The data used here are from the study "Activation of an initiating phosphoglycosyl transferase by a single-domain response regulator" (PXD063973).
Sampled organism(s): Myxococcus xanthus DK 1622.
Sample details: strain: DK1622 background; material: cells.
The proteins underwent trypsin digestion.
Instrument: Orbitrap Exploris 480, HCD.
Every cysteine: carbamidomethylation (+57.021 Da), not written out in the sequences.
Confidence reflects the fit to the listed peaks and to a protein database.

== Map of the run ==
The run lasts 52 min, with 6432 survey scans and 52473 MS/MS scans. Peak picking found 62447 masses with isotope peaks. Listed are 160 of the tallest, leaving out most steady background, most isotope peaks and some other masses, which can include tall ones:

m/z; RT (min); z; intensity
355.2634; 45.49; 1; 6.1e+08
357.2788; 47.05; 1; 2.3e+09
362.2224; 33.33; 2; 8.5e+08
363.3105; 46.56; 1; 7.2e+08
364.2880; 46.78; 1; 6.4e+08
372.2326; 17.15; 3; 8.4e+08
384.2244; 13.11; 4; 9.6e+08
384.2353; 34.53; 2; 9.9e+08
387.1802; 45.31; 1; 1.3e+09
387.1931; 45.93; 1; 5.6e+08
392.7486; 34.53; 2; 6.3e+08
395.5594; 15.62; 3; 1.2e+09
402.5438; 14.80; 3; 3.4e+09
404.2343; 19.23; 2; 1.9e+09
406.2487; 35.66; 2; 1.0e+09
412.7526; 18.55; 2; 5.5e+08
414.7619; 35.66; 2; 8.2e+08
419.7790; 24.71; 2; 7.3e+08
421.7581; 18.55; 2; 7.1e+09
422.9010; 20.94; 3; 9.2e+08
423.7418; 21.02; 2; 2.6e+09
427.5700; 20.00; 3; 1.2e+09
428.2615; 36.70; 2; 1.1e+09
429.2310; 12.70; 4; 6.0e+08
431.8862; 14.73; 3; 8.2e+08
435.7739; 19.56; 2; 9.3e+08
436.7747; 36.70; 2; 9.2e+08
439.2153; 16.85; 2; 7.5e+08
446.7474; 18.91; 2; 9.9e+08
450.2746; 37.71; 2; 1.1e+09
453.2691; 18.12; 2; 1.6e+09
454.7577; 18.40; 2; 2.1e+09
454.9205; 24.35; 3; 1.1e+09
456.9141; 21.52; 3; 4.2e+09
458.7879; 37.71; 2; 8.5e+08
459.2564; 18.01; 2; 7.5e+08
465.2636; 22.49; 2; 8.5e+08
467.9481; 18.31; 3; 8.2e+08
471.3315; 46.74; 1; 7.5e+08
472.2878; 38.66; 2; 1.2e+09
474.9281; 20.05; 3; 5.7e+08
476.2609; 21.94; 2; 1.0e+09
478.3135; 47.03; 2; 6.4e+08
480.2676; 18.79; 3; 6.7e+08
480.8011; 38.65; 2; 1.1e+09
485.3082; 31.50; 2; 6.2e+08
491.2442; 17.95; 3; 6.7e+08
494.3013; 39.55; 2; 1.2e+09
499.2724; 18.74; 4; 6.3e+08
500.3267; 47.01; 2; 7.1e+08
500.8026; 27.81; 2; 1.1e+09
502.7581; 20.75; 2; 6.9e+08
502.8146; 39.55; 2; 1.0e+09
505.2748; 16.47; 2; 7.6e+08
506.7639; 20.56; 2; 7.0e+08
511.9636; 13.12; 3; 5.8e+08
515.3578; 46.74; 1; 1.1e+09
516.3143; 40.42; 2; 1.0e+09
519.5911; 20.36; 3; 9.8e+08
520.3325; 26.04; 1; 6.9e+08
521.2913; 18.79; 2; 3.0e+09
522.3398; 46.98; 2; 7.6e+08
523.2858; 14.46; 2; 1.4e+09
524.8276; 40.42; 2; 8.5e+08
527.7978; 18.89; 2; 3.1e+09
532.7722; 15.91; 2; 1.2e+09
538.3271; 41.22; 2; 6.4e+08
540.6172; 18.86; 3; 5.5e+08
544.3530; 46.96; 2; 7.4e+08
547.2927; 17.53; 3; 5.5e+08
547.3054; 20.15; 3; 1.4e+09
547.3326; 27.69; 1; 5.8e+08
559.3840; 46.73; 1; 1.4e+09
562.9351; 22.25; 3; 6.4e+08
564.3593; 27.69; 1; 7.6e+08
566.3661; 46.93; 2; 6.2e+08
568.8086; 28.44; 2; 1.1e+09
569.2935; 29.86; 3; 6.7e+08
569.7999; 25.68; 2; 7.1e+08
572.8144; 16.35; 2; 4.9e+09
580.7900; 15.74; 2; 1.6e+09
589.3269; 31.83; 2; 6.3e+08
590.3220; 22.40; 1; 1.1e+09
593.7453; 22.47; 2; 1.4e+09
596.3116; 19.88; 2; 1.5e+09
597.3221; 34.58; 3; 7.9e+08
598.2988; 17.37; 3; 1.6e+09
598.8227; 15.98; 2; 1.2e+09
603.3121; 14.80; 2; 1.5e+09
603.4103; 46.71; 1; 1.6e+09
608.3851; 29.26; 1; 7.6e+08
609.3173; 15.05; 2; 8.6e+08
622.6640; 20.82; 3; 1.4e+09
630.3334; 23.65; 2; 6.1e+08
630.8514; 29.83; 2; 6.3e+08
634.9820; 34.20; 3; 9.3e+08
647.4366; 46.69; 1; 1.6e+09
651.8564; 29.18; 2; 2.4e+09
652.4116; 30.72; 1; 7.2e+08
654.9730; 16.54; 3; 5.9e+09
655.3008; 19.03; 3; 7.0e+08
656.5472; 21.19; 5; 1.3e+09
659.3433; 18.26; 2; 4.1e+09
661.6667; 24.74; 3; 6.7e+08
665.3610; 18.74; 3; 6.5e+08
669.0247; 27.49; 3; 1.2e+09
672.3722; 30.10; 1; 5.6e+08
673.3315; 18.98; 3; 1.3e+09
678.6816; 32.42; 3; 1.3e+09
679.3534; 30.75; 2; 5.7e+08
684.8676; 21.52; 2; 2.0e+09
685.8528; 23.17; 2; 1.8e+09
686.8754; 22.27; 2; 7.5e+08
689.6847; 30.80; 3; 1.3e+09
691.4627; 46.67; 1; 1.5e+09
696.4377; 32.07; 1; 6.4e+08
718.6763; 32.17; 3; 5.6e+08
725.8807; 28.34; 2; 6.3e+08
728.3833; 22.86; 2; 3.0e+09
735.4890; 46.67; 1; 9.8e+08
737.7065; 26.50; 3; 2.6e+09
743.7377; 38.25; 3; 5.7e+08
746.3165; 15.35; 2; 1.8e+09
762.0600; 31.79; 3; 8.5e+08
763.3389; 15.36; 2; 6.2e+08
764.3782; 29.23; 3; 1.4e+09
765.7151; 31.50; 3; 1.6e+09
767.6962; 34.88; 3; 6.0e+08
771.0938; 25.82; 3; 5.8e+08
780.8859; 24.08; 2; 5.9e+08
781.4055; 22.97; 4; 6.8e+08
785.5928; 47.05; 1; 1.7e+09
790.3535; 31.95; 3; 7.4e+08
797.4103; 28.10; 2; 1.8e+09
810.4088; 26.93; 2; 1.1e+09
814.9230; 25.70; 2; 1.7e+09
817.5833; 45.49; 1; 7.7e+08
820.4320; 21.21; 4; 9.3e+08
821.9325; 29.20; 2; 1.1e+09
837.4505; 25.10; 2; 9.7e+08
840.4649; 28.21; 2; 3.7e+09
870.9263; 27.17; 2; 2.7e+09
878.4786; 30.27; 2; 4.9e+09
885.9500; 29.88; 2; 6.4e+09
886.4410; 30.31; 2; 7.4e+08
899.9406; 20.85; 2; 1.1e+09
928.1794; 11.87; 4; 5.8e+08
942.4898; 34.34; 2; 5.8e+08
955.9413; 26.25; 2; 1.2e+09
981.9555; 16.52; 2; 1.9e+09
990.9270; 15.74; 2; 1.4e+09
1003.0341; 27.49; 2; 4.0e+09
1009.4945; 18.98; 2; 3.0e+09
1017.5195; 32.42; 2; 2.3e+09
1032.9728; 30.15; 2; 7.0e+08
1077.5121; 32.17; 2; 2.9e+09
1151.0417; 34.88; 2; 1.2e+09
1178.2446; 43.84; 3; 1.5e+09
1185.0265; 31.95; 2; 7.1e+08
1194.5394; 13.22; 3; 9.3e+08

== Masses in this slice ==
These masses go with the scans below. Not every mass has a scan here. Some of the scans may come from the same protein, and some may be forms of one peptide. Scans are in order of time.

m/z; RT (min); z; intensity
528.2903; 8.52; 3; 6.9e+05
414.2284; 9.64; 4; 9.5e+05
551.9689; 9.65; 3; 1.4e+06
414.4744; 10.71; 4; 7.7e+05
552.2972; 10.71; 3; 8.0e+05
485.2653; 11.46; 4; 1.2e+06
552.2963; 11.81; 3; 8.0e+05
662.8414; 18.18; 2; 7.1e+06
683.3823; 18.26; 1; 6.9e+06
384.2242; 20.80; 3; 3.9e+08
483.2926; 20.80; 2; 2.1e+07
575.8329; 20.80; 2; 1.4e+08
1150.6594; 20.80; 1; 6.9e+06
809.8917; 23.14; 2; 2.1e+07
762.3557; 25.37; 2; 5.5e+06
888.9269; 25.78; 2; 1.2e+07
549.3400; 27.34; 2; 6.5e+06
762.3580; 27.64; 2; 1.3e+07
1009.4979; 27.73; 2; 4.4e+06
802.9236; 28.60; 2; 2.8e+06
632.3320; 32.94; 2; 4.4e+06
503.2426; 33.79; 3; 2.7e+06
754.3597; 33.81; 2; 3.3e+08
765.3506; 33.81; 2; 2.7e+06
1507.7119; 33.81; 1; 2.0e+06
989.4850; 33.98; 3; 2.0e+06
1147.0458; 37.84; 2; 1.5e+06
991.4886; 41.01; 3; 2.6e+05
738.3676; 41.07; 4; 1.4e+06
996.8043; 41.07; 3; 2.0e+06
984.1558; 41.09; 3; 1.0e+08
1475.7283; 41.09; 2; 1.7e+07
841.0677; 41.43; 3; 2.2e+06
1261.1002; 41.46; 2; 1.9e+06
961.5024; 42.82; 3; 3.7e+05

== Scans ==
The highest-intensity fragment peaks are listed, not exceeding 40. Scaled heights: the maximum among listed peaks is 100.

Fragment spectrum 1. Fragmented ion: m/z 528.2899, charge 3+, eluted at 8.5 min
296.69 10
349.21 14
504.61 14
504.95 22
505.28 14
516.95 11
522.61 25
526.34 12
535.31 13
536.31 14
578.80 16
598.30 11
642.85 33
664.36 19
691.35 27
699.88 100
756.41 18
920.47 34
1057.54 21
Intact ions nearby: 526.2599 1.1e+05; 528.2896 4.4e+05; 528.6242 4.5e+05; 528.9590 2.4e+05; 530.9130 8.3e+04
Sequences that fit:
* ALNKVHGAQESVTTK, confident
Source protein: Type III secretion apparatus protein, YscI/HrpB family (MXAN_2438, Q1D9L5)
Fragment matches:
349.21 → y3
504.61 → y14^3
504.95 → y14^3 isotope
522.61 → prec-NH3^3
526.34 → b5
535.31 → y5
578.80 → y11^2
642.85 → y12^2
664.36 → y6
691.35 → y13-NH3^2
699.88 → y13^2
756.41 → y14^2
920.47 → y9
1057.54 → y10

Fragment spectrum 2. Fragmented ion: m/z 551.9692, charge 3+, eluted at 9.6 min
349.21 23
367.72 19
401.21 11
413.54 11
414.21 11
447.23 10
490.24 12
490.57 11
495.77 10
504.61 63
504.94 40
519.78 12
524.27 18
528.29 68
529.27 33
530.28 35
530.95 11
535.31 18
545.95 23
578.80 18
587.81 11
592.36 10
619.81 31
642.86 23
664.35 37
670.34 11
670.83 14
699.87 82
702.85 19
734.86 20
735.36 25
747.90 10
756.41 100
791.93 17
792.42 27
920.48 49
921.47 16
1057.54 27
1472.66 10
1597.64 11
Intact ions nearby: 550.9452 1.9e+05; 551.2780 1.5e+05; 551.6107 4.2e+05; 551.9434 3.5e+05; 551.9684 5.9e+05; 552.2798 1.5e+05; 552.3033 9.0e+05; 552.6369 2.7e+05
Compared with scan 1, this peptide measures about 71.04 Da heavier. Recurring here: scan 1's y6, y9, y10, y11^2, y12^2, y13^2, y14^2 and y14^3.
Sequences that fit:
* AALNKVHGAQESVTTK, confident
Source protein: Type III secretion apparatus protein, YscI/HrpB family (MXAN_2438, Q1D9L5)
Fragment matches:
349.21 → y3
367.72 → b7^2
495.77 → b10^2
504.61 → y14^3
528.29 → y15^3
529.27 → y10^2
535.31 → y5
578.80 → y11^2
642.86 → y12^2
664.35 → y6
699.87 → y13^2
747.90 → y14-NH3^2
756.41 → y14^2
791.93 → y15^2
792.42 → y7
920.48 → y9
1057.54 → y10

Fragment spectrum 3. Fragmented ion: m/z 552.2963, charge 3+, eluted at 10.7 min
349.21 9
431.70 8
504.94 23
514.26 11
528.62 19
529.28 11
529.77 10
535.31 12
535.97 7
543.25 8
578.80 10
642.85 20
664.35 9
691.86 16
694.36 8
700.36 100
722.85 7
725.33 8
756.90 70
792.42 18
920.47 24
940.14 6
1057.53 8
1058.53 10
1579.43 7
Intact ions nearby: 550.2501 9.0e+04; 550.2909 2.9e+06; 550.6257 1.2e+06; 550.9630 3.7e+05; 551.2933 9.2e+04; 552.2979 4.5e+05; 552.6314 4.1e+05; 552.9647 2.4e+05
Compared with scan 2, the neutral mass is about 0.98 Da heavier. Shared peaks include that scan's y3, y5, y6, y9, y10, y10^2, y11^2 and y12^2. Shifted by that mass, divided by the ion's charge: scan 2's y13^2 to 700.36, y14^2 to 756.90, y14^3 to 504.94.
Sequences that fit:
* AALN[+0.9840]KVHGAQESVTTK, confident
Source protein: Type III secretion apparatus protein, YscI/HrpB family (MXAN_2438, Q1D9L5)
Fragment matches:
349.21 → y3
504.94 → y14^3
529.28 → y10^2
535.31 → y5
578.80 → y11^2
642.85 → y12^2
664.35 → y6
691.86 → y13-NH3^2
700.36 → y13^2
756.90 → y14^2
920.47 → y9
1057.53 → y10
1058.53 → y10 isotope

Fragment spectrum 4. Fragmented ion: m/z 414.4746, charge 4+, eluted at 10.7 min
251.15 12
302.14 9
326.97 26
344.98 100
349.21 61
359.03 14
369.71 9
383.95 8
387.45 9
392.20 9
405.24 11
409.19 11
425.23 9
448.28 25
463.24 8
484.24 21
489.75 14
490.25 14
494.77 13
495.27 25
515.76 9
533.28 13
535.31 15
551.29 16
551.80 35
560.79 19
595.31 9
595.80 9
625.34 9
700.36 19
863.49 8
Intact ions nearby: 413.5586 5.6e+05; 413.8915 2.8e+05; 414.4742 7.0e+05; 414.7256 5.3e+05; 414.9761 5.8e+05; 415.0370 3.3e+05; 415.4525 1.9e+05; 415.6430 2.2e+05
The same neutral mass as scan 3, at another charge and at about the same time. The peaks in common include scan 3's y3, y5 and y13^2.
Sequences that fit:
* AALN[+0.9840]KVHGAQESVTTK, likely
* AALNKVHGAQ[+0.9840]ESVTTK, unlikely
The peaks do not settle the modification site.
Source protein: Type III secretion apparatus protein, YscI/HrpB family (MXAN_2438, Q1D9L5), if the peptide is right
Fragment matches (best match):
349.21 → y3
448.28 → y4
535.31 → y5
560.79 → b11^2
595.31 → b12-H2O^2
595.80 → b12-NH3^2
700.36 → y13^2

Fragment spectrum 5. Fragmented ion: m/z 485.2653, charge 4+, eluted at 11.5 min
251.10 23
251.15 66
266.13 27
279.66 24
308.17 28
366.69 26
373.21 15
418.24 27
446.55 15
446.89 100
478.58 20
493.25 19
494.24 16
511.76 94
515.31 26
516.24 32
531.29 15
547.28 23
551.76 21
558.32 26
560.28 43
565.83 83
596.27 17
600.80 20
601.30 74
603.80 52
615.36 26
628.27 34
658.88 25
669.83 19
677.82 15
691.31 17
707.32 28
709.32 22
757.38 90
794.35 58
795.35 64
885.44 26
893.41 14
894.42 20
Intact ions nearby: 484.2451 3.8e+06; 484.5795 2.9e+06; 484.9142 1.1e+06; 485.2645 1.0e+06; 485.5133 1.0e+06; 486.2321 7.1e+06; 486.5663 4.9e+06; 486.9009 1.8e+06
Sequences that fit:
* VHGAQESVTTK[+14.0157]AAEPVTAK, unlikely
* VHGAQESVTTKAAE[+14.0157]PVTAK, unlikely
The peaks do not settle the modification site.
Source protein: Type III secretion apparatus protein, YscI/HrpB family (MXAN_2438, Q1D9L5), if the peptide is right
Fragment matches (best match):
493.25 → b5
515.31 → y5
565.83 → y11^2
615.36 → y12^2
658.88 → y13^2
691.31 → b7-H2O
709.32 → b7

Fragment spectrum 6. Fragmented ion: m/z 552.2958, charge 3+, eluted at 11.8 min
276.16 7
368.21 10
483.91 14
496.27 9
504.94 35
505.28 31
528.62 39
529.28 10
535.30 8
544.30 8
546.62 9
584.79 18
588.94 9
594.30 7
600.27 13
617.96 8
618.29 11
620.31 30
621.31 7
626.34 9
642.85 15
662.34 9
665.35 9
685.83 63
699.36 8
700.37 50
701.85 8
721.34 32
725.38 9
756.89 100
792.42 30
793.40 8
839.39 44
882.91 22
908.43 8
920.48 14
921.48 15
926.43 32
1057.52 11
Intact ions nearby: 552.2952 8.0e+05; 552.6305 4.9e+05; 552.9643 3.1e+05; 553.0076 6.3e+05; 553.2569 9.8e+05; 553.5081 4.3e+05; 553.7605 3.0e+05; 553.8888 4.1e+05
Same precursor as scan 3. Recurring here: scan 3's y5, y9, y10, y10^2, y12^2, y13^2 and y14^3.
Sequences that fit:
* AALN[+0.9840]KVHGAQESVTTK, probable
Source protein: Type III secretion apparatus protein, YscI/HrpB family (MXAN_2438, Q1D9L5)
Fragment matches:
368.21 → b7^2
496.27 → b10^2
504.94 → y14^3
528.62 → y15^3
529.28 → y10^2
535.30 → y5
546.62 → prec-NH3^3
642.85 → y12^2
700.37 → y13^2
792.42 → y7
920.48 → y9
921.48 → y9 isotope
1057.52 → y10

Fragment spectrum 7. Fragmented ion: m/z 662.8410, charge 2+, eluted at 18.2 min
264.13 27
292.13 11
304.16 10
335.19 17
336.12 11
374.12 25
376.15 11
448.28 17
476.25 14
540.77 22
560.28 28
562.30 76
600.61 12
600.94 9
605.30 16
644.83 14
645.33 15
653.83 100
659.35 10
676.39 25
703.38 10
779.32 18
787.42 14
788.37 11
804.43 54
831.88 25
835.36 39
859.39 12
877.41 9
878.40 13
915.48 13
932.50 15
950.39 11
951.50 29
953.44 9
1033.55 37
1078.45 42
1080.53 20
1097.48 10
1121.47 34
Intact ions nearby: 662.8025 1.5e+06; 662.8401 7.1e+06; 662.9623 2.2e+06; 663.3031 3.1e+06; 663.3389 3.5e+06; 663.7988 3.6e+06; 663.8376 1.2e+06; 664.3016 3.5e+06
Sequences that fit:
* QYTQQLDLTSK, confident
Source protein: Type III secretion apparatus protein, YscI/HrpB family (MXAN_2438, Q1D9L5)
Fragment matches:
264.13 → a2
292.13 → b2
335.19 → y3
376.15 → b3-NH3
448.28 → y4
653.83 → prec-H2O^2
676.39 → y6
787.42 → y7-NH3
859.39 → b7-H2O
877.41 → b7
915.48 → y8-NH3
932.50 → y8
1033.55 → y9

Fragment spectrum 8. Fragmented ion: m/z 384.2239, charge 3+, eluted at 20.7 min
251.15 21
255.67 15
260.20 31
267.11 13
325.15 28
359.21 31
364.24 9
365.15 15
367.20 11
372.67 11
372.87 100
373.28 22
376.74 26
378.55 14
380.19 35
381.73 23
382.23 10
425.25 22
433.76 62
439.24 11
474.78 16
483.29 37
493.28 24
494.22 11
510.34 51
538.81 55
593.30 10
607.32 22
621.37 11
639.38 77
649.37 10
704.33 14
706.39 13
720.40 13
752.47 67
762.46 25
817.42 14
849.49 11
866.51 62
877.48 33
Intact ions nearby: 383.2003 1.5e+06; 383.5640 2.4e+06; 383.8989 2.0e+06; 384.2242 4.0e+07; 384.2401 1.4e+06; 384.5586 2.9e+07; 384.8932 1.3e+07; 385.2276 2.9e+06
Sequences that fit:
* GQVNLEHIIK, confident
Source protein: Type III secretion apparatus protein, YscI/HrpB family (MXAN_2438, Q1D9L5)
Fragment matches:
251.15 → HI internal
255.67 → y4^2
260.20 → y2
267.11 → EH internal
364.24 → HII internal
373.28 → y3
376.74 → y6^2
378.55 → prec-NH3^3
380.19 → LEH internal
425.25 → y7-NH3^2
433.76 → y7^2
474.78 → y8-NH3^2
483.29 → y8^2
493.28 → LEHI internal
510.34 → y4
538.81 → y9-NH3^2
621.37 → y5-H2O
639.38 → y5
752.47 → y6
849.49 → y7-NH3
866.51 → y7

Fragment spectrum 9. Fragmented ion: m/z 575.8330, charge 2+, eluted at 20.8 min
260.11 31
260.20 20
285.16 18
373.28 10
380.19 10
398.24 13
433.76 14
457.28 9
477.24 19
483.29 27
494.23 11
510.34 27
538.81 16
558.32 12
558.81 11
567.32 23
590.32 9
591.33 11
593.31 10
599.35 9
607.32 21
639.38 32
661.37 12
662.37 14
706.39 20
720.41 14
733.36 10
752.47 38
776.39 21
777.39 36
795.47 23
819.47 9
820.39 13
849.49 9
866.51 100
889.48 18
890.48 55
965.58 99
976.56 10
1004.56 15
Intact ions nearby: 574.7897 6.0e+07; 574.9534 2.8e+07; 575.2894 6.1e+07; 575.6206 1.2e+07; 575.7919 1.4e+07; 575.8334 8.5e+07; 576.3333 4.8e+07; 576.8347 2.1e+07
The same neutral mass as scan 8, in a different charge state and at about the same time. Recurring here: that scan's y2, y3, y4, y5, y6, y7, y7^2 and y8^2.
Sequences that fit:
* GQVNLEHIIK, confident
Source protein: Type III secretion apparatus protein, YscI/HrpB family (MXAN_2438, Q1D9L5)
Fragment matches:
260.20 → y2
285.16 → b3
373.28 → y3
380.19 → LEH internal
433.76 → y7^2
483.29 → y8^2
494.23 → NLEH internal
510.34 → y4
538.81 → y9-NH3^2
567.32 → prec-NH3^2
639.38 → y5
752.47 → y6
849.49 → y7-NH3
866.51 → y7
965.58 → y8
976.56 → a9
1004.56 → b9
Likely interfering peptide: VCLDALSASGR (2+), giving b2 260.11, y5 477.24, y6 590.32, y7 661.37, y8 776.39, y9 889.48

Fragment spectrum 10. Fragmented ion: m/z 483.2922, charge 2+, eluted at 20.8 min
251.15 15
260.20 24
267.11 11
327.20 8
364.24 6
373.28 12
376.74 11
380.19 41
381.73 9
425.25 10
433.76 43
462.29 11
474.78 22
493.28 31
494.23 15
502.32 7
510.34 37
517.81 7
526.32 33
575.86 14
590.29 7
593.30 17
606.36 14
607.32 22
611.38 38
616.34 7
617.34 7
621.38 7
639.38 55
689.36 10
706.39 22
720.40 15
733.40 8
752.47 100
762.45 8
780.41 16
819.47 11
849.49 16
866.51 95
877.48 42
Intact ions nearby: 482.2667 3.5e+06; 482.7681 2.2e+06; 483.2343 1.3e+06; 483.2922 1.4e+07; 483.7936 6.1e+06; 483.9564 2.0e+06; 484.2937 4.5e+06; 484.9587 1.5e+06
Against scan 8, the neutral mass is about 185.08 Da lighter. The two peak together, so the shorter may have broken off the longer in the ion source. Recurring here: that scan's y2, y3, y4, y5, y6, y6^2, y7 and y7^2.
Sequences that fit:
* VNLEHIIK, confident
Source protein: Type III secretion apparatus protein, YscI/HrpB family (MXAN_2438, Q1D9L5)
Fragment matches:
251.15 → HI internal
260.20 → y2
267.11 → EH internal
327.20 → b3
364.24 → HII internal
373.28 → y3
376.74 → y6^2
380.19 → LEH internal
425.25 → y7-NH3^2
433.76 → y7^2
474.78 → prec-NH3^2
493.28 → LEHI internal
510.34 → y4
593.30 → b5
639.38 → y5
689.36 → b6-NH3
706.39 → b6
752.47 → y6
819.47 → b7
849.49 → y7-NH3
866.51 → y7

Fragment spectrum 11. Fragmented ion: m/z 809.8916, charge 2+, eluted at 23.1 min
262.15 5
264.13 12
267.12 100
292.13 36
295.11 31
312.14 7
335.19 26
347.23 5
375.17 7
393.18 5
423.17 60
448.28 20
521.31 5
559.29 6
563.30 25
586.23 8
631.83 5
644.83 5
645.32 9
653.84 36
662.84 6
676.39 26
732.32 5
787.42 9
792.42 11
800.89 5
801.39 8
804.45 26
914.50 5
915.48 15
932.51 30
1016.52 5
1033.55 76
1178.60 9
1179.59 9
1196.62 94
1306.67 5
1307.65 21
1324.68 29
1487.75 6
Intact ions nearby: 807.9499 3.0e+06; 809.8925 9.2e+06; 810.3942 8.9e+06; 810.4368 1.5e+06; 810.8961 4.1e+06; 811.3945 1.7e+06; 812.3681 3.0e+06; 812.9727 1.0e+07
Against scan 7, the neutral mass is about 294.10 Da heavier. The peaks in common include that scan's y3, y4, y6, y8 and y9.
Sequences that fit:
* MYQYTQQLDLTSK, confident
Source protein: Type III secretion apparatus protein, YscI/HrpB family (MXAN_2438, Q1D9L5)
Fragment matches:
264.13 → YQ-CO internal
267.12 → a2
292.13 → YQ internal
295.11 → b2
335.19 → y3
375.17 → QYT-H2O internal
393.18 → QYT internal
423.17 → b3
448.28 → y4
563.30 → y5
653.84 → y11-H2O^2
662.84 → y11^2
676.39 → y6
787.42 → y7-NH3
800.89 → prec-H2O^2
801.39 → prec-H2O^2 isotope
804.45 → y7
914.50 → y8-H2O
915.48 → y8-NH3
932.51 → y8
1016.52 → y9-NH3
1033.55 → y9
1178.60 → y10-H2O
1179.59 → y10-NH3
1196.62 → y10
1306.67 → y11-H2O
1307.65 → y11-NH3
1324.68 → y11
1487.75 → y12

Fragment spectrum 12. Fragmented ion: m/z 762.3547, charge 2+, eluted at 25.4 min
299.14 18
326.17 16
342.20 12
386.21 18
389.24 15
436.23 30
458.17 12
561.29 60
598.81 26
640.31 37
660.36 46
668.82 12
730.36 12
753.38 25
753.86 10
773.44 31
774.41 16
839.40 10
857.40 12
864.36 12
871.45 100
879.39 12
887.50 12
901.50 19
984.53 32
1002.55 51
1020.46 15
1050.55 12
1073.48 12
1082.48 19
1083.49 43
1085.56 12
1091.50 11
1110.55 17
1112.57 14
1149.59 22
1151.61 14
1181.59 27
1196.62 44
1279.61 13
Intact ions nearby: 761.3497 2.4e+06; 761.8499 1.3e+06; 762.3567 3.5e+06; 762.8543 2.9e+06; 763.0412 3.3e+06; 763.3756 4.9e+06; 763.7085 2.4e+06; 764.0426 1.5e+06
Sequences that fit:
* AGDMM[+15.9949]TQIVGDLEK, confident
Source protein: Type III secretion apparatus protein, YscI/HrpB family (MXAN_2438, Q1D9L5)
Fragment matches:
389.24 → y3
458.17 → b5-CH4SO
561.29 → y5
660.36 → y6
730.36 → prec-CH4SO^2
773.44 → y7
864.36 → b8
901.50 → y8
984.53 → y9-H2O
1002.55 → y9
1020.46 → b10
1149.59 → y10
Likely interfering peptide: LATGVGDEGGYAPDLPANEEALK (3+), giving b10 857.40, y8 871.45, b12 1091.50, y11 1196.62

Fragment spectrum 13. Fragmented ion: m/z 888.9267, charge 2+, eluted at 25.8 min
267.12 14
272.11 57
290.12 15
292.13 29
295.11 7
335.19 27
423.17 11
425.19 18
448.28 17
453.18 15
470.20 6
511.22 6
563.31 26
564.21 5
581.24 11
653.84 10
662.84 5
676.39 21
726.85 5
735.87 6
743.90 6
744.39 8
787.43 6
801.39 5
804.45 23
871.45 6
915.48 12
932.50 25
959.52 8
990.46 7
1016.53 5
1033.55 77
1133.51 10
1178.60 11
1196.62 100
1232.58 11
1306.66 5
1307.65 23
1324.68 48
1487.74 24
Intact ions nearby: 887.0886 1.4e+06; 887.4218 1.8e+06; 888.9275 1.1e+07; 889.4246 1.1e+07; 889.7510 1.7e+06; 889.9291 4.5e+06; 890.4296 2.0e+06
Relative to scan 11, the neutral mass is about 158.07 Da heavier. The peaks in common include that scan's y6, y7, y8, y9, y10, y11, y11^2 and y12. Shifted by that mass: scan 11's b2 to 453.18 (b4 here), b3 to 581.24 (b5 here).
Sequences that fit:
* ASMYQYTQQLDLTSK, confident
Source protein: Type III secretion apparatus protein, YscI/HrpB family (MXAN_2438, Q1D9L5)
Fragment matches:
267.12 → MY-CO internal
272.11 → b3-H2O
290.12 → b3
292.13 → YQ internal
295.11 → MY internal
335.19 → y3
423.17 → MYQ internal
425.19 → a4
448.28 → y4
453.18 → b4
563.31 → y5
564.21 → b5-NH3
581.24 → b5
653.84 → y11-H2O^2
662.84 → y11^2
676.39 → y6
735.87 → y12-NH3^2
787.43 → y7-NH3
804.45 → y7
915.48 → y8-NH3
932.50 → y8
1016.53 → y9-NH3
1033.55 → y9
1178.60 → y10-H2O
1196.62 → y10
1306.66 → y11-H2O
1307.65 → y11-NH3
1324.68 → y11
1487.74 → y12

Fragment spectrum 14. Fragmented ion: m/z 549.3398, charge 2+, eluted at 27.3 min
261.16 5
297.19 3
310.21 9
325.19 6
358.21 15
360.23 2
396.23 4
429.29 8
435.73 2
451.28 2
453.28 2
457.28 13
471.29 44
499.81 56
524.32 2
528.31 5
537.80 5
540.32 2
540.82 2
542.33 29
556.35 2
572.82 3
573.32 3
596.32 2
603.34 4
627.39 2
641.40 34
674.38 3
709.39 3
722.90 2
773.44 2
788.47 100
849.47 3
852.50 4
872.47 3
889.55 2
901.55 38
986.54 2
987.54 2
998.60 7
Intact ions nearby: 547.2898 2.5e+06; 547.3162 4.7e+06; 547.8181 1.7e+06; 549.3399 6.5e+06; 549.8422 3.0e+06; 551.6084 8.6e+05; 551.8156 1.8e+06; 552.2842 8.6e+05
Sequences that fit:
* VPIFVAPGAVK, confident
Source protein: 2-oxo acid dehydrogenase acyltransferase catalytic domain protein (MXAN_3454, Q1D6S2)
Fragment matches:
261.16 → IF internal
310.21 → b3
325.19 → VAPG internal
358.21 → PIF internal
429.29 → a4
451.28 → y9^2
457.28 → b4
471.29 → y5
499.81 → y10^2
542.33 → y6
556.35 → b5
627.39 → b6
641.40 → y7
788.47 → y8
852.50 → b9
901.55 → y9
998.60 → y10

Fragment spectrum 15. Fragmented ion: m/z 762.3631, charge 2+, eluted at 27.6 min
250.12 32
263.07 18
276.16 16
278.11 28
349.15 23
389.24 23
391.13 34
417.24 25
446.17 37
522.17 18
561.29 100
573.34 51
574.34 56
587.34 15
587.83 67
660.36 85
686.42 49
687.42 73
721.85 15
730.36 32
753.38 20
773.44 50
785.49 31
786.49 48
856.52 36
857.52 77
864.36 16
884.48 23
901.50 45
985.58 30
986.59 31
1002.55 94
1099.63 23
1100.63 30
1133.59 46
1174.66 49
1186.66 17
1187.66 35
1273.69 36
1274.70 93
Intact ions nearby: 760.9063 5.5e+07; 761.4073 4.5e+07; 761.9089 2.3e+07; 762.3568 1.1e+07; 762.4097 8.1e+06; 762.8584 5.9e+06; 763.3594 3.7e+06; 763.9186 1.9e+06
Same precursor as scan 12, but 2 min later. A modification may sit on another residue here, which would move the fragments between the two sites. The peaks in common include scan 12's b8, y3, y5, y6, y7, y8 and y9.
Sequences that fit:
* AGDM[+15.9949]MTQIVGDLEK, probable
Source protein: Type III secretion apparatus protein, YscI/HrpB family (MXAN_2438, Q1D9L5)
Fragment matches:
276.16 → y2
389.24 → y3
391.13 → b4
522.17 → b5
561.29 → y5
660.36 → y6
730.36 → prec-CH4SO^2
773.44 → y7
864.36 → b8
884.48 → y8-NH3
901.50 → y8
1002.55 → y9
1133.59 → y10
Likely interfering peptide: TFSSNQAVLGVIER (2+), giving y5 573.34, y6 686.42, y7 785.49, y8 856.52

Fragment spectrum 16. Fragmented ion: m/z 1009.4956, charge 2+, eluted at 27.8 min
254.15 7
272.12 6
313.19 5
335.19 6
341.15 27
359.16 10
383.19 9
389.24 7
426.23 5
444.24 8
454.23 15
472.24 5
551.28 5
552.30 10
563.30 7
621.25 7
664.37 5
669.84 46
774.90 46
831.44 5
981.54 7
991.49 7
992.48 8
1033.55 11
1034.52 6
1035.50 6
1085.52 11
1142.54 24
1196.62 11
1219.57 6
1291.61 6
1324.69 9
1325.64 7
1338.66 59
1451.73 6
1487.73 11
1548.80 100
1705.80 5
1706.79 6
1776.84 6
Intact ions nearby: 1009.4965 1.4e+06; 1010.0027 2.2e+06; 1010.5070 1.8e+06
Compared with scan 13, this peptide measures about 241.14 Da heavier. The peaks in common include scan 13's y3, y5, y9, y10, y11 and y12.
Sequences that fit:
* LQASMYQYTQQLDLTSK, probable
Source protein: Type III secretion apparatus protein, YscI/HrpB family (MXAN_2438, Q1D9L5)
Fragment matches:
313.19 → b3
335.19 → y3
383.19 → b4-NH3
563.30 → y5
1033.55 → y9
1196.62 → y10
1324.69 → y11
1487.73 → y12
1705.80 → y14
1706.79 → y14 isotope
1776.84 → y15

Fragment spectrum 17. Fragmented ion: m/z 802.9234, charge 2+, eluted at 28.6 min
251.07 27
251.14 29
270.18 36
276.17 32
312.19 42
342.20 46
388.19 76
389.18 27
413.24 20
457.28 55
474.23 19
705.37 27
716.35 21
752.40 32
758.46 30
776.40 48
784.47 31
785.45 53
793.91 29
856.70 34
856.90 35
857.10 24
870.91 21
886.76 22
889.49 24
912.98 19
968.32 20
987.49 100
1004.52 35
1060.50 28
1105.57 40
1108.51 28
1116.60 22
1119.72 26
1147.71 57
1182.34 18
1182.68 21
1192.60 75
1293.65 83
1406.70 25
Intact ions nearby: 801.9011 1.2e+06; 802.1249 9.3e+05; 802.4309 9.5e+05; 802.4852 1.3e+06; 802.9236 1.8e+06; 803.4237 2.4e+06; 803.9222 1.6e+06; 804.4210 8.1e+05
Sequences that fit:
* TPLTSTDIASMALQR, probable
Source protein: Uncharacterized protein (MXAN_5697, Q1D0I8)
Fragment matches:
312.19 → b3
413.24 → b4
705.37 → y6
716.35 → b7
752.40 → y14^2
776.40 → y7
793.91 → prec-H2O^2
889.49 → y8
987.49 → b10
1004.52 → y9
1105.57 → y10
1192.60 → y11
1293.65 → y12

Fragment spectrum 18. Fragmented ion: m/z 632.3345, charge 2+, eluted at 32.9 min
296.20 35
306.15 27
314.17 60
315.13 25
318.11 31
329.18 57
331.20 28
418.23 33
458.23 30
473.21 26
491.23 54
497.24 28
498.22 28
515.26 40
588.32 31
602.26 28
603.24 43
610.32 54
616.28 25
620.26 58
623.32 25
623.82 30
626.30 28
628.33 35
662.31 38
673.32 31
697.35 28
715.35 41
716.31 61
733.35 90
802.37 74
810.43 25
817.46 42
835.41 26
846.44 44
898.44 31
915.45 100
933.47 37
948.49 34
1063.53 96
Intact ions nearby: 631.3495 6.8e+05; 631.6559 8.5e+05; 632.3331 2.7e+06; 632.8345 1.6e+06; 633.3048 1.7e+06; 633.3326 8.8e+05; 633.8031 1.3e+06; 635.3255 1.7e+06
Sequences that fit:
* AFSNAELLSLQA, confident
Source protein: Type III secretion apparatus protein, YscI/HrpB family (MXAN_2438, Q1D9L5)
Fragment matches:
306.15 → b3
314.17 → y3-NH3
315.13 → NAE internal
329.18 → SLQ internal
331.20 → y3
418.23 → y4
491.23 → b5
602.26 → b6-H2O
603.24 → b6-NH3
620.26 → b6
623.32 → prec-H2O^2
623.82 → prec-NH3^2
715.35 → b7-H2O
733.35 → b7
846.44 → b8
915.45 → b9-H2O
933.47 → b9

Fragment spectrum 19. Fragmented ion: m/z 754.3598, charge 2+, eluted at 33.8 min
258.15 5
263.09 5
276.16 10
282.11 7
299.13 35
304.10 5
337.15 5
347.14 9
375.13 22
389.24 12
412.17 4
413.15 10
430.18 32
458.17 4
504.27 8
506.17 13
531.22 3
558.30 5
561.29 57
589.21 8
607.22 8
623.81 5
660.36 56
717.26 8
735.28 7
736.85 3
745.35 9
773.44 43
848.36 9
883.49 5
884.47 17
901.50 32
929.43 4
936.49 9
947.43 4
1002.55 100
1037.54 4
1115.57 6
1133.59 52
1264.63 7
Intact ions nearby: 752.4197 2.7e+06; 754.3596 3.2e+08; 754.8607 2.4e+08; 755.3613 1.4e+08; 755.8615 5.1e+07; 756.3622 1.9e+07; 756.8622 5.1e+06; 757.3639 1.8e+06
Against scan 12, this peptide measures about 15.99 Da lighter. Recurring here: that scan's y3, y5, y6, y7, y8 and y9. Shifted by that mass: that scan's b8 to 848.36, y10 to 1133.59.
Sequences that fit:
* AGDMMTQIVGDLEK, confident
Source protein: Type III secretion apparatus protein, YscI/HrpB family (MXAN_2438, Q1D9L5)
Fragment matches:
258.15 → y2-H2O
263.09 → MM internal
276.16 → y2
304.10 → GDM internal
347.14 → a4
375.13 → b4
389.24 → y3
504.27 → y4
506.17 → b5
558.30 → y10-H2O^2
561.29 → y5
589.21 → b6-H2O
607.22 → b6
623.81 → y11-H2O^2
660.36 → y6
717.26 → b7-H2O
735.28 → b7
745.35 → prec-H2O^2
773.44 → y7
848.36 → b8
883.49 → y8-H2O
884.47 → y8-NH3
901.50 → y8
929.43 → b9-H2O
947.43 → b9
1002.55 → y9
1115.57 → y10-H2O
1133.59 → y10
1264.63 → y11

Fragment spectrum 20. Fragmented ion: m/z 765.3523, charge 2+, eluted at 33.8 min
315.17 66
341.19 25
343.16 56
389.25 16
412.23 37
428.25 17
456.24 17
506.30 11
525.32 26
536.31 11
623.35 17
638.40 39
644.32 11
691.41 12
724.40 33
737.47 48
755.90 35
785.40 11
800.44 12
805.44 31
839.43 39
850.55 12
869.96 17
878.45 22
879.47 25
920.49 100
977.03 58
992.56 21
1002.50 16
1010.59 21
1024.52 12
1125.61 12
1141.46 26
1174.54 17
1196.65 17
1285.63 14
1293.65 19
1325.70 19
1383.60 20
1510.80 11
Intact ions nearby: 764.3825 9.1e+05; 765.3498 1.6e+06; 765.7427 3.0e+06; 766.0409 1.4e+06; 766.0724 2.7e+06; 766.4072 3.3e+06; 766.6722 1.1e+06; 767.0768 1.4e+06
Sequences that fit: not identified

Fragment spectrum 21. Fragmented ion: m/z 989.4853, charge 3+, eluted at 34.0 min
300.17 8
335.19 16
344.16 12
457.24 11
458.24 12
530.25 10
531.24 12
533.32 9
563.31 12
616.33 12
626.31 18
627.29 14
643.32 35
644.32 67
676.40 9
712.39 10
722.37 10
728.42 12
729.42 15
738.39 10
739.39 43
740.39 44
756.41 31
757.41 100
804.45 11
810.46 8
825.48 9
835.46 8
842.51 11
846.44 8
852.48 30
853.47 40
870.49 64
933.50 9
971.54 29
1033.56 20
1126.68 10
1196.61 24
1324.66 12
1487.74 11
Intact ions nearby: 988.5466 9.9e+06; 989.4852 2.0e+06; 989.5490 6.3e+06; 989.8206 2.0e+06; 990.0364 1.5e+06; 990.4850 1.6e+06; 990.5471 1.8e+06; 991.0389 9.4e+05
Relative to scan 16, the neutral mass is about 948.46 Da heavier. Recurring here: that scan's y3, y5, y9, y10, y11 and y12.
Sequences that fit:
* AFSNAELLSLQASM[+15.9949]YQYTQQLDLTSK, probable
Source protein: Type III secretion apparatus protein, YscI/HrpB family (MXAN_2438, Q1D9L5)
Fragment matches:
335.19 → y3
458.24 → y8-NH3^2
563.31 → y5
676.40 → y6
804.45 → y7
846.44 → b8
1033.56 → y9
1196.61 → y10
1324.66 → y11
1487.74 → y12

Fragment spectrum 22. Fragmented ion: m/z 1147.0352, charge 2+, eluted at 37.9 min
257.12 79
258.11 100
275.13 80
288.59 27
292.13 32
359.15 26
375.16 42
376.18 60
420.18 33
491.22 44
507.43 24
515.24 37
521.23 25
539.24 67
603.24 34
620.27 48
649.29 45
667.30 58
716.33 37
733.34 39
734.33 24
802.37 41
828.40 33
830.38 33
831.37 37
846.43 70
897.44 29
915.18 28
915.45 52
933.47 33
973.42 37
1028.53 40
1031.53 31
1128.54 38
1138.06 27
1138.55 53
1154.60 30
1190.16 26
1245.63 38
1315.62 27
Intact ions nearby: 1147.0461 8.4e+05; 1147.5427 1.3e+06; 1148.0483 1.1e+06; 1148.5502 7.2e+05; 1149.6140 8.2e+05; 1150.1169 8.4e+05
Against scan 18, this peptide measures about 1029.40 Da heavier. The peaks in common include that scan's b5, b6, b7, b8 and b9.
Sequences that fit:
* AFSNAELLSLQASMYQYTQQ, probable
Source protein: Type III secretion apparatus protein, YscI/HrpB family (MXAN_2438, Q1D9L5)
Fragment matches:
257.12 → y2-H2O
258.11 → y2-NH3
275.13 → y2
292.13 → YQ internal
359.15 → y3-NH3
376.18 → y3
420.18 → b4
491.22 → b5
521.23 → y4-H2O
539.24 → y4
603.24 → b6-NH3
620.27 → b6
649.29 → y5-H2O
667.30 → y5
716.33 → b7-NH3
733.34 → b7
830.38 → y6
846.43 → b8
915.45 → b9-H2O
933.47 → b9
1028.53 → b10-H2O
1138.55 → prec-NH3^2
1245.63 → b12
1315.62 → b13-NH3

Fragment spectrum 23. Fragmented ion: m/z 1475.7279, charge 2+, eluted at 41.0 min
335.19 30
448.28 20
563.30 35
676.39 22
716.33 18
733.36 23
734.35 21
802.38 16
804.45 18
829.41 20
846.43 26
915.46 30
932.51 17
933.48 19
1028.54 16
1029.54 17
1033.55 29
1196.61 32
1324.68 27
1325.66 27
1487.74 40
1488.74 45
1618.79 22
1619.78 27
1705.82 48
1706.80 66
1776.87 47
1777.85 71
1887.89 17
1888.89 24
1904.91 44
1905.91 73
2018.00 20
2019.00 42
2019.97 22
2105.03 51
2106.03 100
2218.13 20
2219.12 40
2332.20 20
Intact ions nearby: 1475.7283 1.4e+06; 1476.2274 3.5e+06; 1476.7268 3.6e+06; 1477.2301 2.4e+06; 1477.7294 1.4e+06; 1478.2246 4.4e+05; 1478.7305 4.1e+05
Against scan 21, the neutral mass is about 15.99 Da lighter. The peaks in common include scan 21's y3, y5, y6, y7, y9, y10, y11 and y12.
Sequences that fit:
* AFSNAELLSLQASMYQYTQQLDLTSK, confident
Source protein: Type III secretion apparatus protein, YscI/HrpB family (MXAN_2438, Q1D9L5)
Fragment matches:
335.19 → y3
448.28 → y4
563.30 → y5
676.39 → y6
716.33 → b7-NH3
733.36 → b7
804.45 → y7
829.41 → b8-NH3
846.43 → b8
915.46 → b9-H2O
932.51 → y8
933.48 → b9
1028.54 → b10-H2O
1029.54 → b10-NH3
1033.55 → y9
1196.61 → y10
1324.68 → y11
1487.74 → y12
1488.74 → y12 isotope
1618.79 → y13
1619.78 → y13 isotope
1705.82 → y14
1776.87 → y15
1887.89 → y16-NH3
1888.89 → y16-NH3 isotope
1904.91 → y16
1905.91 → y16 isotope
2018.00 → y17
2019.00 → y17 isotope
2105.03 → y18
2106.03 → y18 isotope
2218.13 → y19
2219.12 → y19 isotope

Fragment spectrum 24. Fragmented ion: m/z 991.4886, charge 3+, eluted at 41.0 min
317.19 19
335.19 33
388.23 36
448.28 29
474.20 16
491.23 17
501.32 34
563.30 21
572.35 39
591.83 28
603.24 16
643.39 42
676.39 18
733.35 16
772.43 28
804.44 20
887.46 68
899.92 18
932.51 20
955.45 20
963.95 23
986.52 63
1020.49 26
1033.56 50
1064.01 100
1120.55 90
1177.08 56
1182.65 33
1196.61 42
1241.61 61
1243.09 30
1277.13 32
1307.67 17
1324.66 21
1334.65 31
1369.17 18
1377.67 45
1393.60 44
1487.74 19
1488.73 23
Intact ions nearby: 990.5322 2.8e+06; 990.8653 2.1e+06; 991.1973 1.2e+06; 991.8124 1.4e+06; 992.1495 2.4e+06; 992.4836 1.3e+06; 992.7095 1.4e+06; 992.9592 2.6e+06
Sequences that fit: no peptide assigned

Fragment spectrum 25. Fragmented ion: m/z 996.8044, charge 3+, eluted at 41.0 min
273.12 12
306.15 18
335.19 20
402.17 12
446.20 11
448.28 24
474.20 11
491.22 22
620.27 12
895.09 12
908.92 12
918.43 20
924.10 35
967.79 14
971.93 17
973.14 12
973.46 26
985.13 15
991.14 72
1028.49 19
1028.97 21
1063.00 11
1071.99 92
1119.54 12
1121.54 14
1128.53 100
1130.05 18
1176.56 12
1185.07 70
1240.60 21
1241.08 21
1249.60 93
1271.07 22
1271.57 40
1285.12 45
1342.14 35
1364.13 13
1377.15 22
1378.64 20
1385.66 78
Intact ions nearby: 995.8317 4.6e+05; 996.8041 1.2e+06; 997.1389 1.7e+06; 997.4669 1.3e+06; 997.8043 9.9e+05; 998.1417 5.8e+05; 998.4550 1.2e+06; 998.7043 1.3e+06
Sequences that fit:
* AFSNAELLSLQASMYQYTQQLDLTSK and a calcium ion in place of two protons (+37.947 Da), position not fixed by the fragments, possible
Source protein: Type III secretion apparatus protein, YscI/HrpB family (MXAN_2438, Q1D9L5), if the peptide is right
Fragment matches:
273.12 → SNA internal
306.15 → b3
335.19 → y3
448.28 → y4
474.20 → b5-NH3
491.22 → b5
620.27 → b6
895.09 → y23^3
924.10 → y24^3
971.93 → y16^2
991.14 → prec-NH3^3
1028.49 → y17^2
1063.00 → y18-H2O^2
1071.99 → y18^2
1119.54 → y19-H2O^2
1128.53 → y19^2
1176.56 → y20-NH3^2
1185.07 → y20^2
1240.60 → y21-H2O^2
1241.08 → y21-NH3^2
1249.60 → y21^2
1285.12 → y22^2
1342.14 → y23^2
1377.15 → y24-NH3^2
1385.66 → y24^2

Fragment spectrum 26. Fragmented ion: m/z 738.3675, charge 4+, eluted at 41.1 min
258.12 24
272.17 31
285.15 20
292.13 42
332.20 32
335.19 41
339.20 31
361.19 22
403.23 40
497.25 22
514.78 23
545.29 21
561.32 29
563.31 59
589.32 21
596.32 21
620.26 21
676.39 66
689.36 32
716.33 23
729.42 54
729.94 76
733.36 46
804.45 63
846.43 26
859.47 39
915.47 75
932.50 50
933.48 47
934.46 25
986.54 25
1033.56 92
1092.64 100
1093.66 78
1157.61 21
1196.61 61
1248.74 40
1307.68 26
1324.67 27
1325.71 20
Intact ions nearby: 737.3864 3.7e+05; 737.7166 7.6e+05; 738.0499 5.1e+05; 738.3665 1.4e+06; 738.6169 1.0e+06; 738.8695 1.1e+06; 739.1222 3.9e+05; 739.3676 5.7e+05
The same neutral mass as scan 23, at another charge and at about the same time. Shared peaks include that scan's y3, y5, y6, y7, y8, y9, y10 and y11.
Sequences that fit:
* AFSNAELLSLQASMYQYTQQLDLTSK, probable
Source protein: Type III secretion apparatus protein, YscI/HrpB family (MXAN_2438, Q1D9L5)
Fragment matches:
292.13 → YQ internal
335.19 → y3
545.29 → y5-H2O
563.31 → y5
620.26 → b6
676.39 → y6
716.33 → b7-NH3
733.36 → b7
804.45 → y7
846.43 → b8
915.47 → b9-H2O
932.50 → y8
933.48 → b9
1033.56 → y9
1196.61 → y10
1324.67 → y11

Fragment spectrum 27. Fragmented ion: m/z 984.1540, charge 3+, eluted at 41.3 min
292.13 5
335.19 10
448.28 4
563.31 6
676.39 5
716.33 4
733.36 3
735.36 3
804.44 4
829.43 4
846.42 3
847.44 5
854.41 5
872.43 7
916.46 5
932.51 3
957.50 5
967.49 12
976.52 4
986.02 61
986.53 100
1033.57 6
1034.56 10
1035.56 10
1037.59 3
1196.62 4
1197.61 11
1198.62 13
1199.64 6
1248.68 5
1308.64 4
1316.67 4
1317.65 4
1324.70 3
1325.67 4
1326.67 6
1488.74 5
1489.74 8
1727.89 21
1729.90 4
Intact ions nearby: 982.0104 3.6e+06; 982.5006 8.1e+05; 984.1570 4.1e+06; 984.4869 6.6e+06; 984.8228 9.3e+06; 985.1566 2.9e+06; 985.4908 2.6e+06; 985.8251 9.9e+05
The same neutral mass as scan 26, in a different charge state and at about the same time. The peaks in common include that scan's b8, y3, y5, y6, y7, y8, y9 and y10.
Sequences that fit:
* AFSNAELLSLQASMYQYTQQLDLTSK, probable
Source protein: Type III secretion apparatus protein, YscI/HrpB family (MXAN_2438, Q1D9L5)
Fragment matches:
335.19 → y3
448.28 → y4
563.31 → y5
676.39 → y6
716.33 → b7-NH3
733.36 → b7
735.36 → y12-H2O^2
804.44 → y7
846.42 → b8
916.46 → b9-NH3
932.51 → y8
1033.57 → y9
1196.62 → y10

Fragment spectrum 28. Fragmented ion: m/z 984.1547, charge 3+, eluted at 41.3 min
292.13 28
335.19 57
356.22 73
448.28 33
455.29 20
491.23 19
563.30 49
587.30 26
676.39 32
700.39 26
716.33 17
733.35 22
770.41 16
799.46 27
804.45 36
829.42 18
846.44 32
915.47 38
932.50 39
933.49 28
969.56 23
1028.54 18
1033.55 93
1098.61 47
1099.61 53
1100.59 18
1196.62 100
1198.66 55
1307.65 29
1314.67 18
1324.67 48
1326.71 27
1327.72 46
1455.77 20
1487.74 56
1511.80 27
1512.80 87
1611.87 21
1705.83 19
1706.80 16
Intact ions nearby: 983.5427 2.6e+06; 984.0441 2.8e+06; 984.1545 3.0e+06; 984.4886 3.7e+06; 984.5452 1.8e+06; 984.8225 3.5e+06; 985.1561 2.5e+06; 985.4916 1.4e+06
The same neutral mass as scan 23, in a different charge state and at about the same time. The peaks in common include that scan's y5, y6, y7, y8, y9, y10, y11 and y12.
Sequences that fit:
* AFSNAELLSLQASMYQYTQQLDLTSK, confident
Source protein: Type III secretion apparatus protein, YscI/HrpB family (MXAN_2438, Q1D9L5)
Fragment matches:
292.13 → YQ internal
335.19 → y3
448.28 → y4
491.23 → b5
563.30 → y5
676.39 → y6
716.33 → b7-NH3
733.35 → b7
804.45 → y7
829.42 → b8-NH3
846.44 → b8
932.50 → y8
1028.54 → b10-H2O
1033.55 → y9
1196.62 → y10
1307.65 → y11-NH3
1314.67 → b13-H2O
1324.67 → y11
1487.74 → y12
Likely interfering peptide: ILEVGQEVEAVVLDIDPK (2+), giving b3 356.22, b4 455.29, y5 587.30, y6 700.39, y7 799.46, y9 969.56, y10 1098.61, y12 1326.71, y14 1511.80

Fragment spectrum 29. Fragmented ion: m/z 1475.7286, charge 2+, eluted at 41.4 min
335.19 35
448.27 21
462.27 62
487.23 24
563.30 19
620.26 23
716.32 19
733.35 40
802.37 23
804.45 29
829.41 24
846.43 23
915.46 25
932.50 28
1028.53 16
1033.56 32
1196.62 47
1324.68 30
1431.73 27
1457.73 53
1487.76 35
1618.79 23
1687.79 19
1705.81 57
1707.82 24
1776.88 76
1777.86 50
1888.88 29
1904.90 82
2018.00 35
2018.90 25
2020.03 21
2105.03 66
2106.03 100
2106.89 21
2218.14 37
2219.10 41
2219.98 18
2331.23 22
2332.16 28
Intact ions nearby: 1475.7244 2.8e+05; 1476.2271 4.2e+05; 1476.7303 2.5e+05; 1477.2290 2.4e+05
Same neutral mass as scan 28, at another charge and at about the same time. The peaks in common include scan 28's y4, y5, y7, y8, y9, y10, y11 and y12.
Sequences that fit:
* AFSNAELLSLQASMYQYTQQLDLTSK, confident
Source protein: Type III secretion apparatus protein, YscI/HrpB family (MXAN_2438, Q1D9L5)
Fragment matches:
335.19 → y3
448.27 → y4
563.30 → y5
620.26 → b6
716.32 → b7-NH3
733.35 → b7
804.45 → y7
829.41 → b8-NH3
846.43 → b8
915.46 → b9-H2O
932.50 → y8
1028.53 → b10-H2O
1033.56 → y9
1196.62 → y10
1324.68 → y11
1487.76 → y12
1618.79 → y13
1687.79 → y14-H2O
1705.81 → y14
1776.88 → y15
1904.90 → y16
2018.00 → y17
2105.03 → y18
2106.03 → y18 isotope
2218.14 → y19
2331.23 → y20

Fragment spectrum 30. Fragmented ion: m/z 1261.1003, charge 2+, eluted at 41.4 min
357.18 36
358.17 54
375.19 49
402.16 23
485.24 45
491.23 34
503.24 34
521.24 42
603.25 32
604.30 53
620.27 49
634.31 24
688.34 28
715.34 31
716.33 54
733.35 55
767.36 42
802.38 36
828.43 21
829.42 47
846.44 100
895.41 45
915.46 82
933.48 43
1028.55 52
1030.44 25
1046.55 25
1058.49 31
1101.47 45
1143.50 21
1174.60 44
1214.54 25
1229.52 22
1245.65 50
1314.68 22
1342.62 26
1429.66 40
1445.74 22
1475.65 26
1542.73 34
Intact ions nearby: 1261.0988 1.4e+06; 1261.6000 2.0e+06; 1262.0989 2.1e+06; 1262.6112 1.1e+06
Relative to scan 22, this peptide measures about 228.13 Da heavier. Shared peaks include scan 22's b5, b6, b7, b8, b9 and b12. Shifted by that mass: that scan's y3 to 604.30 (y5 here), y4 to 767.36 (y6 here), y6 to 1058.49 (y8 here).
Sequences that fit:
* AFSNAELLSLQASMYQYTQQLD, confident
Source protein: Type III secretion apparatus protein, YscI/HrpB family (MXAN_2438, Q1D9L5)
Fragment matches:
357.18 → y3-H2O
358.17 → TQQ internal
375.19 → y3
402.16 → SNAE internal
485.24 → y4-H2O
491.23 → b5
503.24 → y4
521.24 → QYTQ internal
603.25 → b6-NH3
604.30 → y5
620.27 → b6
715.34 → b7-H2O
716.33 → b7-NH3
733.35 → b7
767.36 → y6
828.43 → b8-H2O
829.42 → b8-NH3
846.44 → b8
895.41 → y7
915.46 → b9-H2O
933.48 → b9
1028.55 → b10-H2O
1046.55 → b10
1058.49 → y8
1174.60 → b11
1245.65 → b12
1314.68 → b13-H2O
1475.65 → y12

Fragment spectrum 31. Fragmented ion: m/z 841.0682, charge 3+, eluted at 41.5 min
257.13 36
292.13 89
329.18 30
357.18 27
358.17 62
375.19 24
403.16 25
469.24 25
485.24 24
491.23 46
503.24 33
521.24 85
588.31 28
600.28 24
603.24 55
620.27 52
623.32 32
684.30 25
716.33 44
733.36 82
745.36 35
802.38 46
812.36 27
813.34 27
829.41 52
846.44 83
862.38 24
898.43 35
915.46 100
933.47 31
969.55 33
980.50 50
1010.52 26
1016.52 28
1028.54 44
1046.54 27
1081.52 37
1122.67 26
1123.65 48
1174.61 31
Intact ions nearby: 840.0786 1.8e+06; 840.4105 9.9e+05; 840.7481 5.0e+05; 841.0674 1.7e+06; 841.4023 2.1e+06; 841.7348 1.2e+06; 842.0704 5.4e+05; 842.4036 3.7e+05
Same neutral mass as scan 30, in a different charge state and at about the same time. Recurring here: that scan's b6, b7, b8, b9, b10, b11, y3 and y4.
Sequences that fit:
* AFSNAELLSLQASMYQYTQQLD, probable
Source protein: Type III secretion apparatus protein, YscI/HrpB family (MXAN_2438, Q1D9L5)
Fragment matches:
257.13 → QQ internal
292.13 → YQ internal
329.18 → SLQ internal
357.18 → y3-H2O
358.17 → TQQ internal
375.19 → y3
403.16 → b4-NH3
485.24 → y4-H2O
491.23 → b5
503.24 → y4
521.24 → QYTQ internal
603.24 → b6-NH3
620.27 → b6
716.33 → b7-NH3
733.36 → b7
829.41 → b8-NH3
846.44 → b8
915.46 → b9-H2O
933.47 → b9
1028.54 → b10-H2O
1046.54 → b10
1174.61 → b11

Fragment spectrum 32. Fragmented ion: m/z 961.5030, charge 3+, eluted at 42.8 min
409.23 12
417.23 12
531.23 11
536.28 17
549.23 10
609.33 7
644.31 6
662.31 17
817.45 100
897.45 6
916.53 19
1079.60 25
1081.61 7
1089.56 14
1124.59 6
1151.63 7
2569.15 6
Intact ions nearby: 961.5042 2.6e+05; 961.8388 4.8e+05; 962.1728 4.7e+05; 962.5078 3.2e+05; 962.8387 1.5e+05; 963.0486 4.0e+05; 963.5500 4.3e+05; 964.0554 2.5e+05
Sequences that fit:
* DAFGSAIITNVGSLGLDTAYVPLAPYTR, probable
Source protein: 2-oxo acid dehydrogenase acyltransferase catalytic domain protein (MXAN_3454, Q1D6S2)
Fragment matches:
409.23 → y7^2
531.23 → b6-H2O
536.28 → y4
549.23 → b6
644.31 → b7-H2O
662.31 → b7
817.45 → y7
916.53 → y8
1079.60 → y9
1089.56 → b11

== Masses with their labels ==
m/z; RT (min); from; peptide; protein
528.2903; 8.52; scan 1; ALNKVHGAQESVTTK; Type III secretion apparatus protein, YscI/HrpB family (Q1D9L5)
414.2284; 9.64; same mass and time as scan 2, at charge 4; AALNKVHGAQESVTTK; Type III secretion apparatus protein, YscI/HrpB family (Q1D9L5)
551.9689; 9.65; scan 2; AALNKVHGAQESVTTK; Type III secretion apparatus protein, YscI/HrpB family (Q1D9L5)
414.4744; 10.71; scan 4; AALN[+0.9840]KVHGAQESVTTK (uncertain); Type III secretion apparatus protein, YscI/HrpB family (Q1D9L5), if the peptide is right
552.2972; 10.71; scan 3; AALN[+0.9840]KVHGAQESVTTK; Type III secretion apparatus protein, YscI/HrpB family (Q1D9L5)
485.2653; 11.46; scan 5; VHGAQESVTTK[+14.0157]AAEPVTAK (only a guess); Type III secretion apparatus protein, YscI/HrpB family (Q1D9L5), if the peptide is right
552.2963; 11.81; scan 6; AALN[+0.9840]KVHGAQESVTTK; Type III secretion apparatus protein, YscI/HrpB family (Q1D9L5)
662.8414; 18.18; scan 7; QYTQQLDLTSK; Type III secretion apparatus protein, YscI/HrpB family (Q1D9L5)
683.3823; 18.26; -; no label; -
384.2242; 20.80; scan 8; GQVNLEHIIK; Type III secretion apparatus protein, YscI/HrpB family (Q1D9L5)
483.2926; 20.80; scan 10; VNLEHIIK; Type III secretion apparatus protein, YscI/HrpB family (Q1D9L5)
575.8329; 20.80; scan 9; GQVNLEHIIK; Type III secretion apparatus protein, YscI/HrpB family (Q1D9L5)
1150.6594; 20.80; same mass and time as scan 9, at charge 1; GQVNLEHIIK; Type III secretion apparatus protein, YscI/HrpB family (Q1D9L5)
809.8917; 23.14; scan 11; MYQYTQQLDLTSK; Type III secretion apparatus protein, YscI/HrpB family (Q1D9L5)
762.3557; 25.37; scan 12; AGDMM[+15.9949]TQIVGDLEK; Type III secretion apparatus protein, YscI/HrpB family (Q1D9L5)
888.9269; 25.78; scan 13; ASMYQYTQQLDLTSK; Type III secretion apparatus protein, YscI/HrpB family (Q1D9L5)
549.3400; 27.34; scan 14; VPIFVAPGAVK; 2-oxo acid dehydrogenase acyltransferase catalytic domain protein (Q1D6S2)
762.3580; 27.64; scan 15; AGDM[+15.9949]MTQIVGDLEK; Type III secretion apparatus protein, YscI/HrpB family (Q1D9L5)
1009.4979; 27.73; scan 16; LQASMYQYTQQLDLTSK; Type III secretion apparatus protein, YscI/HrpB family (Q1D9L5)
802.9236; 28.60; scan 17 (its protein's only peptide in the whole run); TPLTSTDIASMALQR; Uncharacterized protein (Q1D0I8) (rests on one peptide)
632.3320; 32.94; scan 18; AFSNAELLSLQA; Type III secretion apparatus protein, YscI/HrpB family (Q1D9L5)
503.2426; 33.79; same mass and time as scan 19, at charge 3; AGDMMTQIVGDLEK; Type III secretion apparatus protein, YscI/HrpB family (Q1D9L5)
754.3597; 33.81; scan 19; AGDMMTQIVGDLEK; Type III secretion apparatus protein, YscI/HrpB family (Q1D9L5)
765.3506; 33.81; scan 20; no label; -
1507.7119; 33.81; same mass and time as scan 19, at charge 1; AGDMMTQIVGDLEK; Type III secretion apparatus protein, YscI/HrpB family (Q1D9L5)
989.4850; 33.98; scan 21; AFSNAELLSLQASM[+15.9949]YQYTQQLDLTSK; Type III secretion apparatus protein, YscI/HrpB family (Q1D9L5)
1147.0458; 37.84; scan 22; AFSNAELLSLQASMYQYTQQ; Type III secretion apparatus protein, YscI/HrpB family (Q1D9L5)
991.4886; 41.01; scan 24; no label; -
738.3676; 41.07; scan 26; AFSNAELLSLQASMYQYTQQLDLTSK; Type III secretion apparatus protein, YscI/HrpB family (Q1D9L5)
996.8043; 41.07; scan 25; AFSNAELLSLQASMYQYTQQLDLTSK plus a calcium ion in place of two protons (+37.947 Da), site not determined (only a guess); Type III secretion apparatus protein, YscI/HrpB family (Q1D9L5), if the peptide is right
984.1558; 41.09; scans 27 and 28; AFSNAELLSLQASMYQYTQQLDLTSK; Type III secretion apparatus protein, YscI/HrpB family (Q1D9L5)
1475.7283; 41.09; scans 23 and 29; AFSNAELLSLQASMYQYTQQLDLTSK; Type III secretion apparatus protein, YscI/HrpB family (Q1D9L5)
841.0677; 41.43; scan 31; AFSNAELLSLQASMYQYTQQLD; Type III secretion apparatus protein, YscI/HrpB family (Q1D9L5)
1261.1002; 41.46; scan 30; AFSNAELLSLQASMYQYTQQLD; Type III secretion apparatus protein, YscI/HrpB family (Q1D9L5)
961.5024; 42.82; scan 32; DAFGSAIITNVGSLGLDTAYVPLAPYTR; 2-oxo acid dehydrogenase acyltransferase catalytic domain protein (Q1D6S2)

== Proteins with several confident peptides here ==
- Scans 1, 2, 3, 6, 7, 8, 9, 10, 11, 12, 13, 15, 16, 18, 19, 21, 22, 23, 26, 27, 28, 29, 30 and 31: 13 peptides of Type III secretion apparatus protein, YscI/HrpB family (MXAN_2438, Q1D9L5). These scans cover residues 34-49, 66-89 and 96-121 of its 138 residues. Scans 4, 5 and 25 may belong here too.
- Scans 14 and 32: 2 peptides of 2-oxo acid dehydrogenase acyltransferase catalytic domain protein (MXAN_3454, Q1D6S2). These scans cover residues 184-222 of its 288 residues.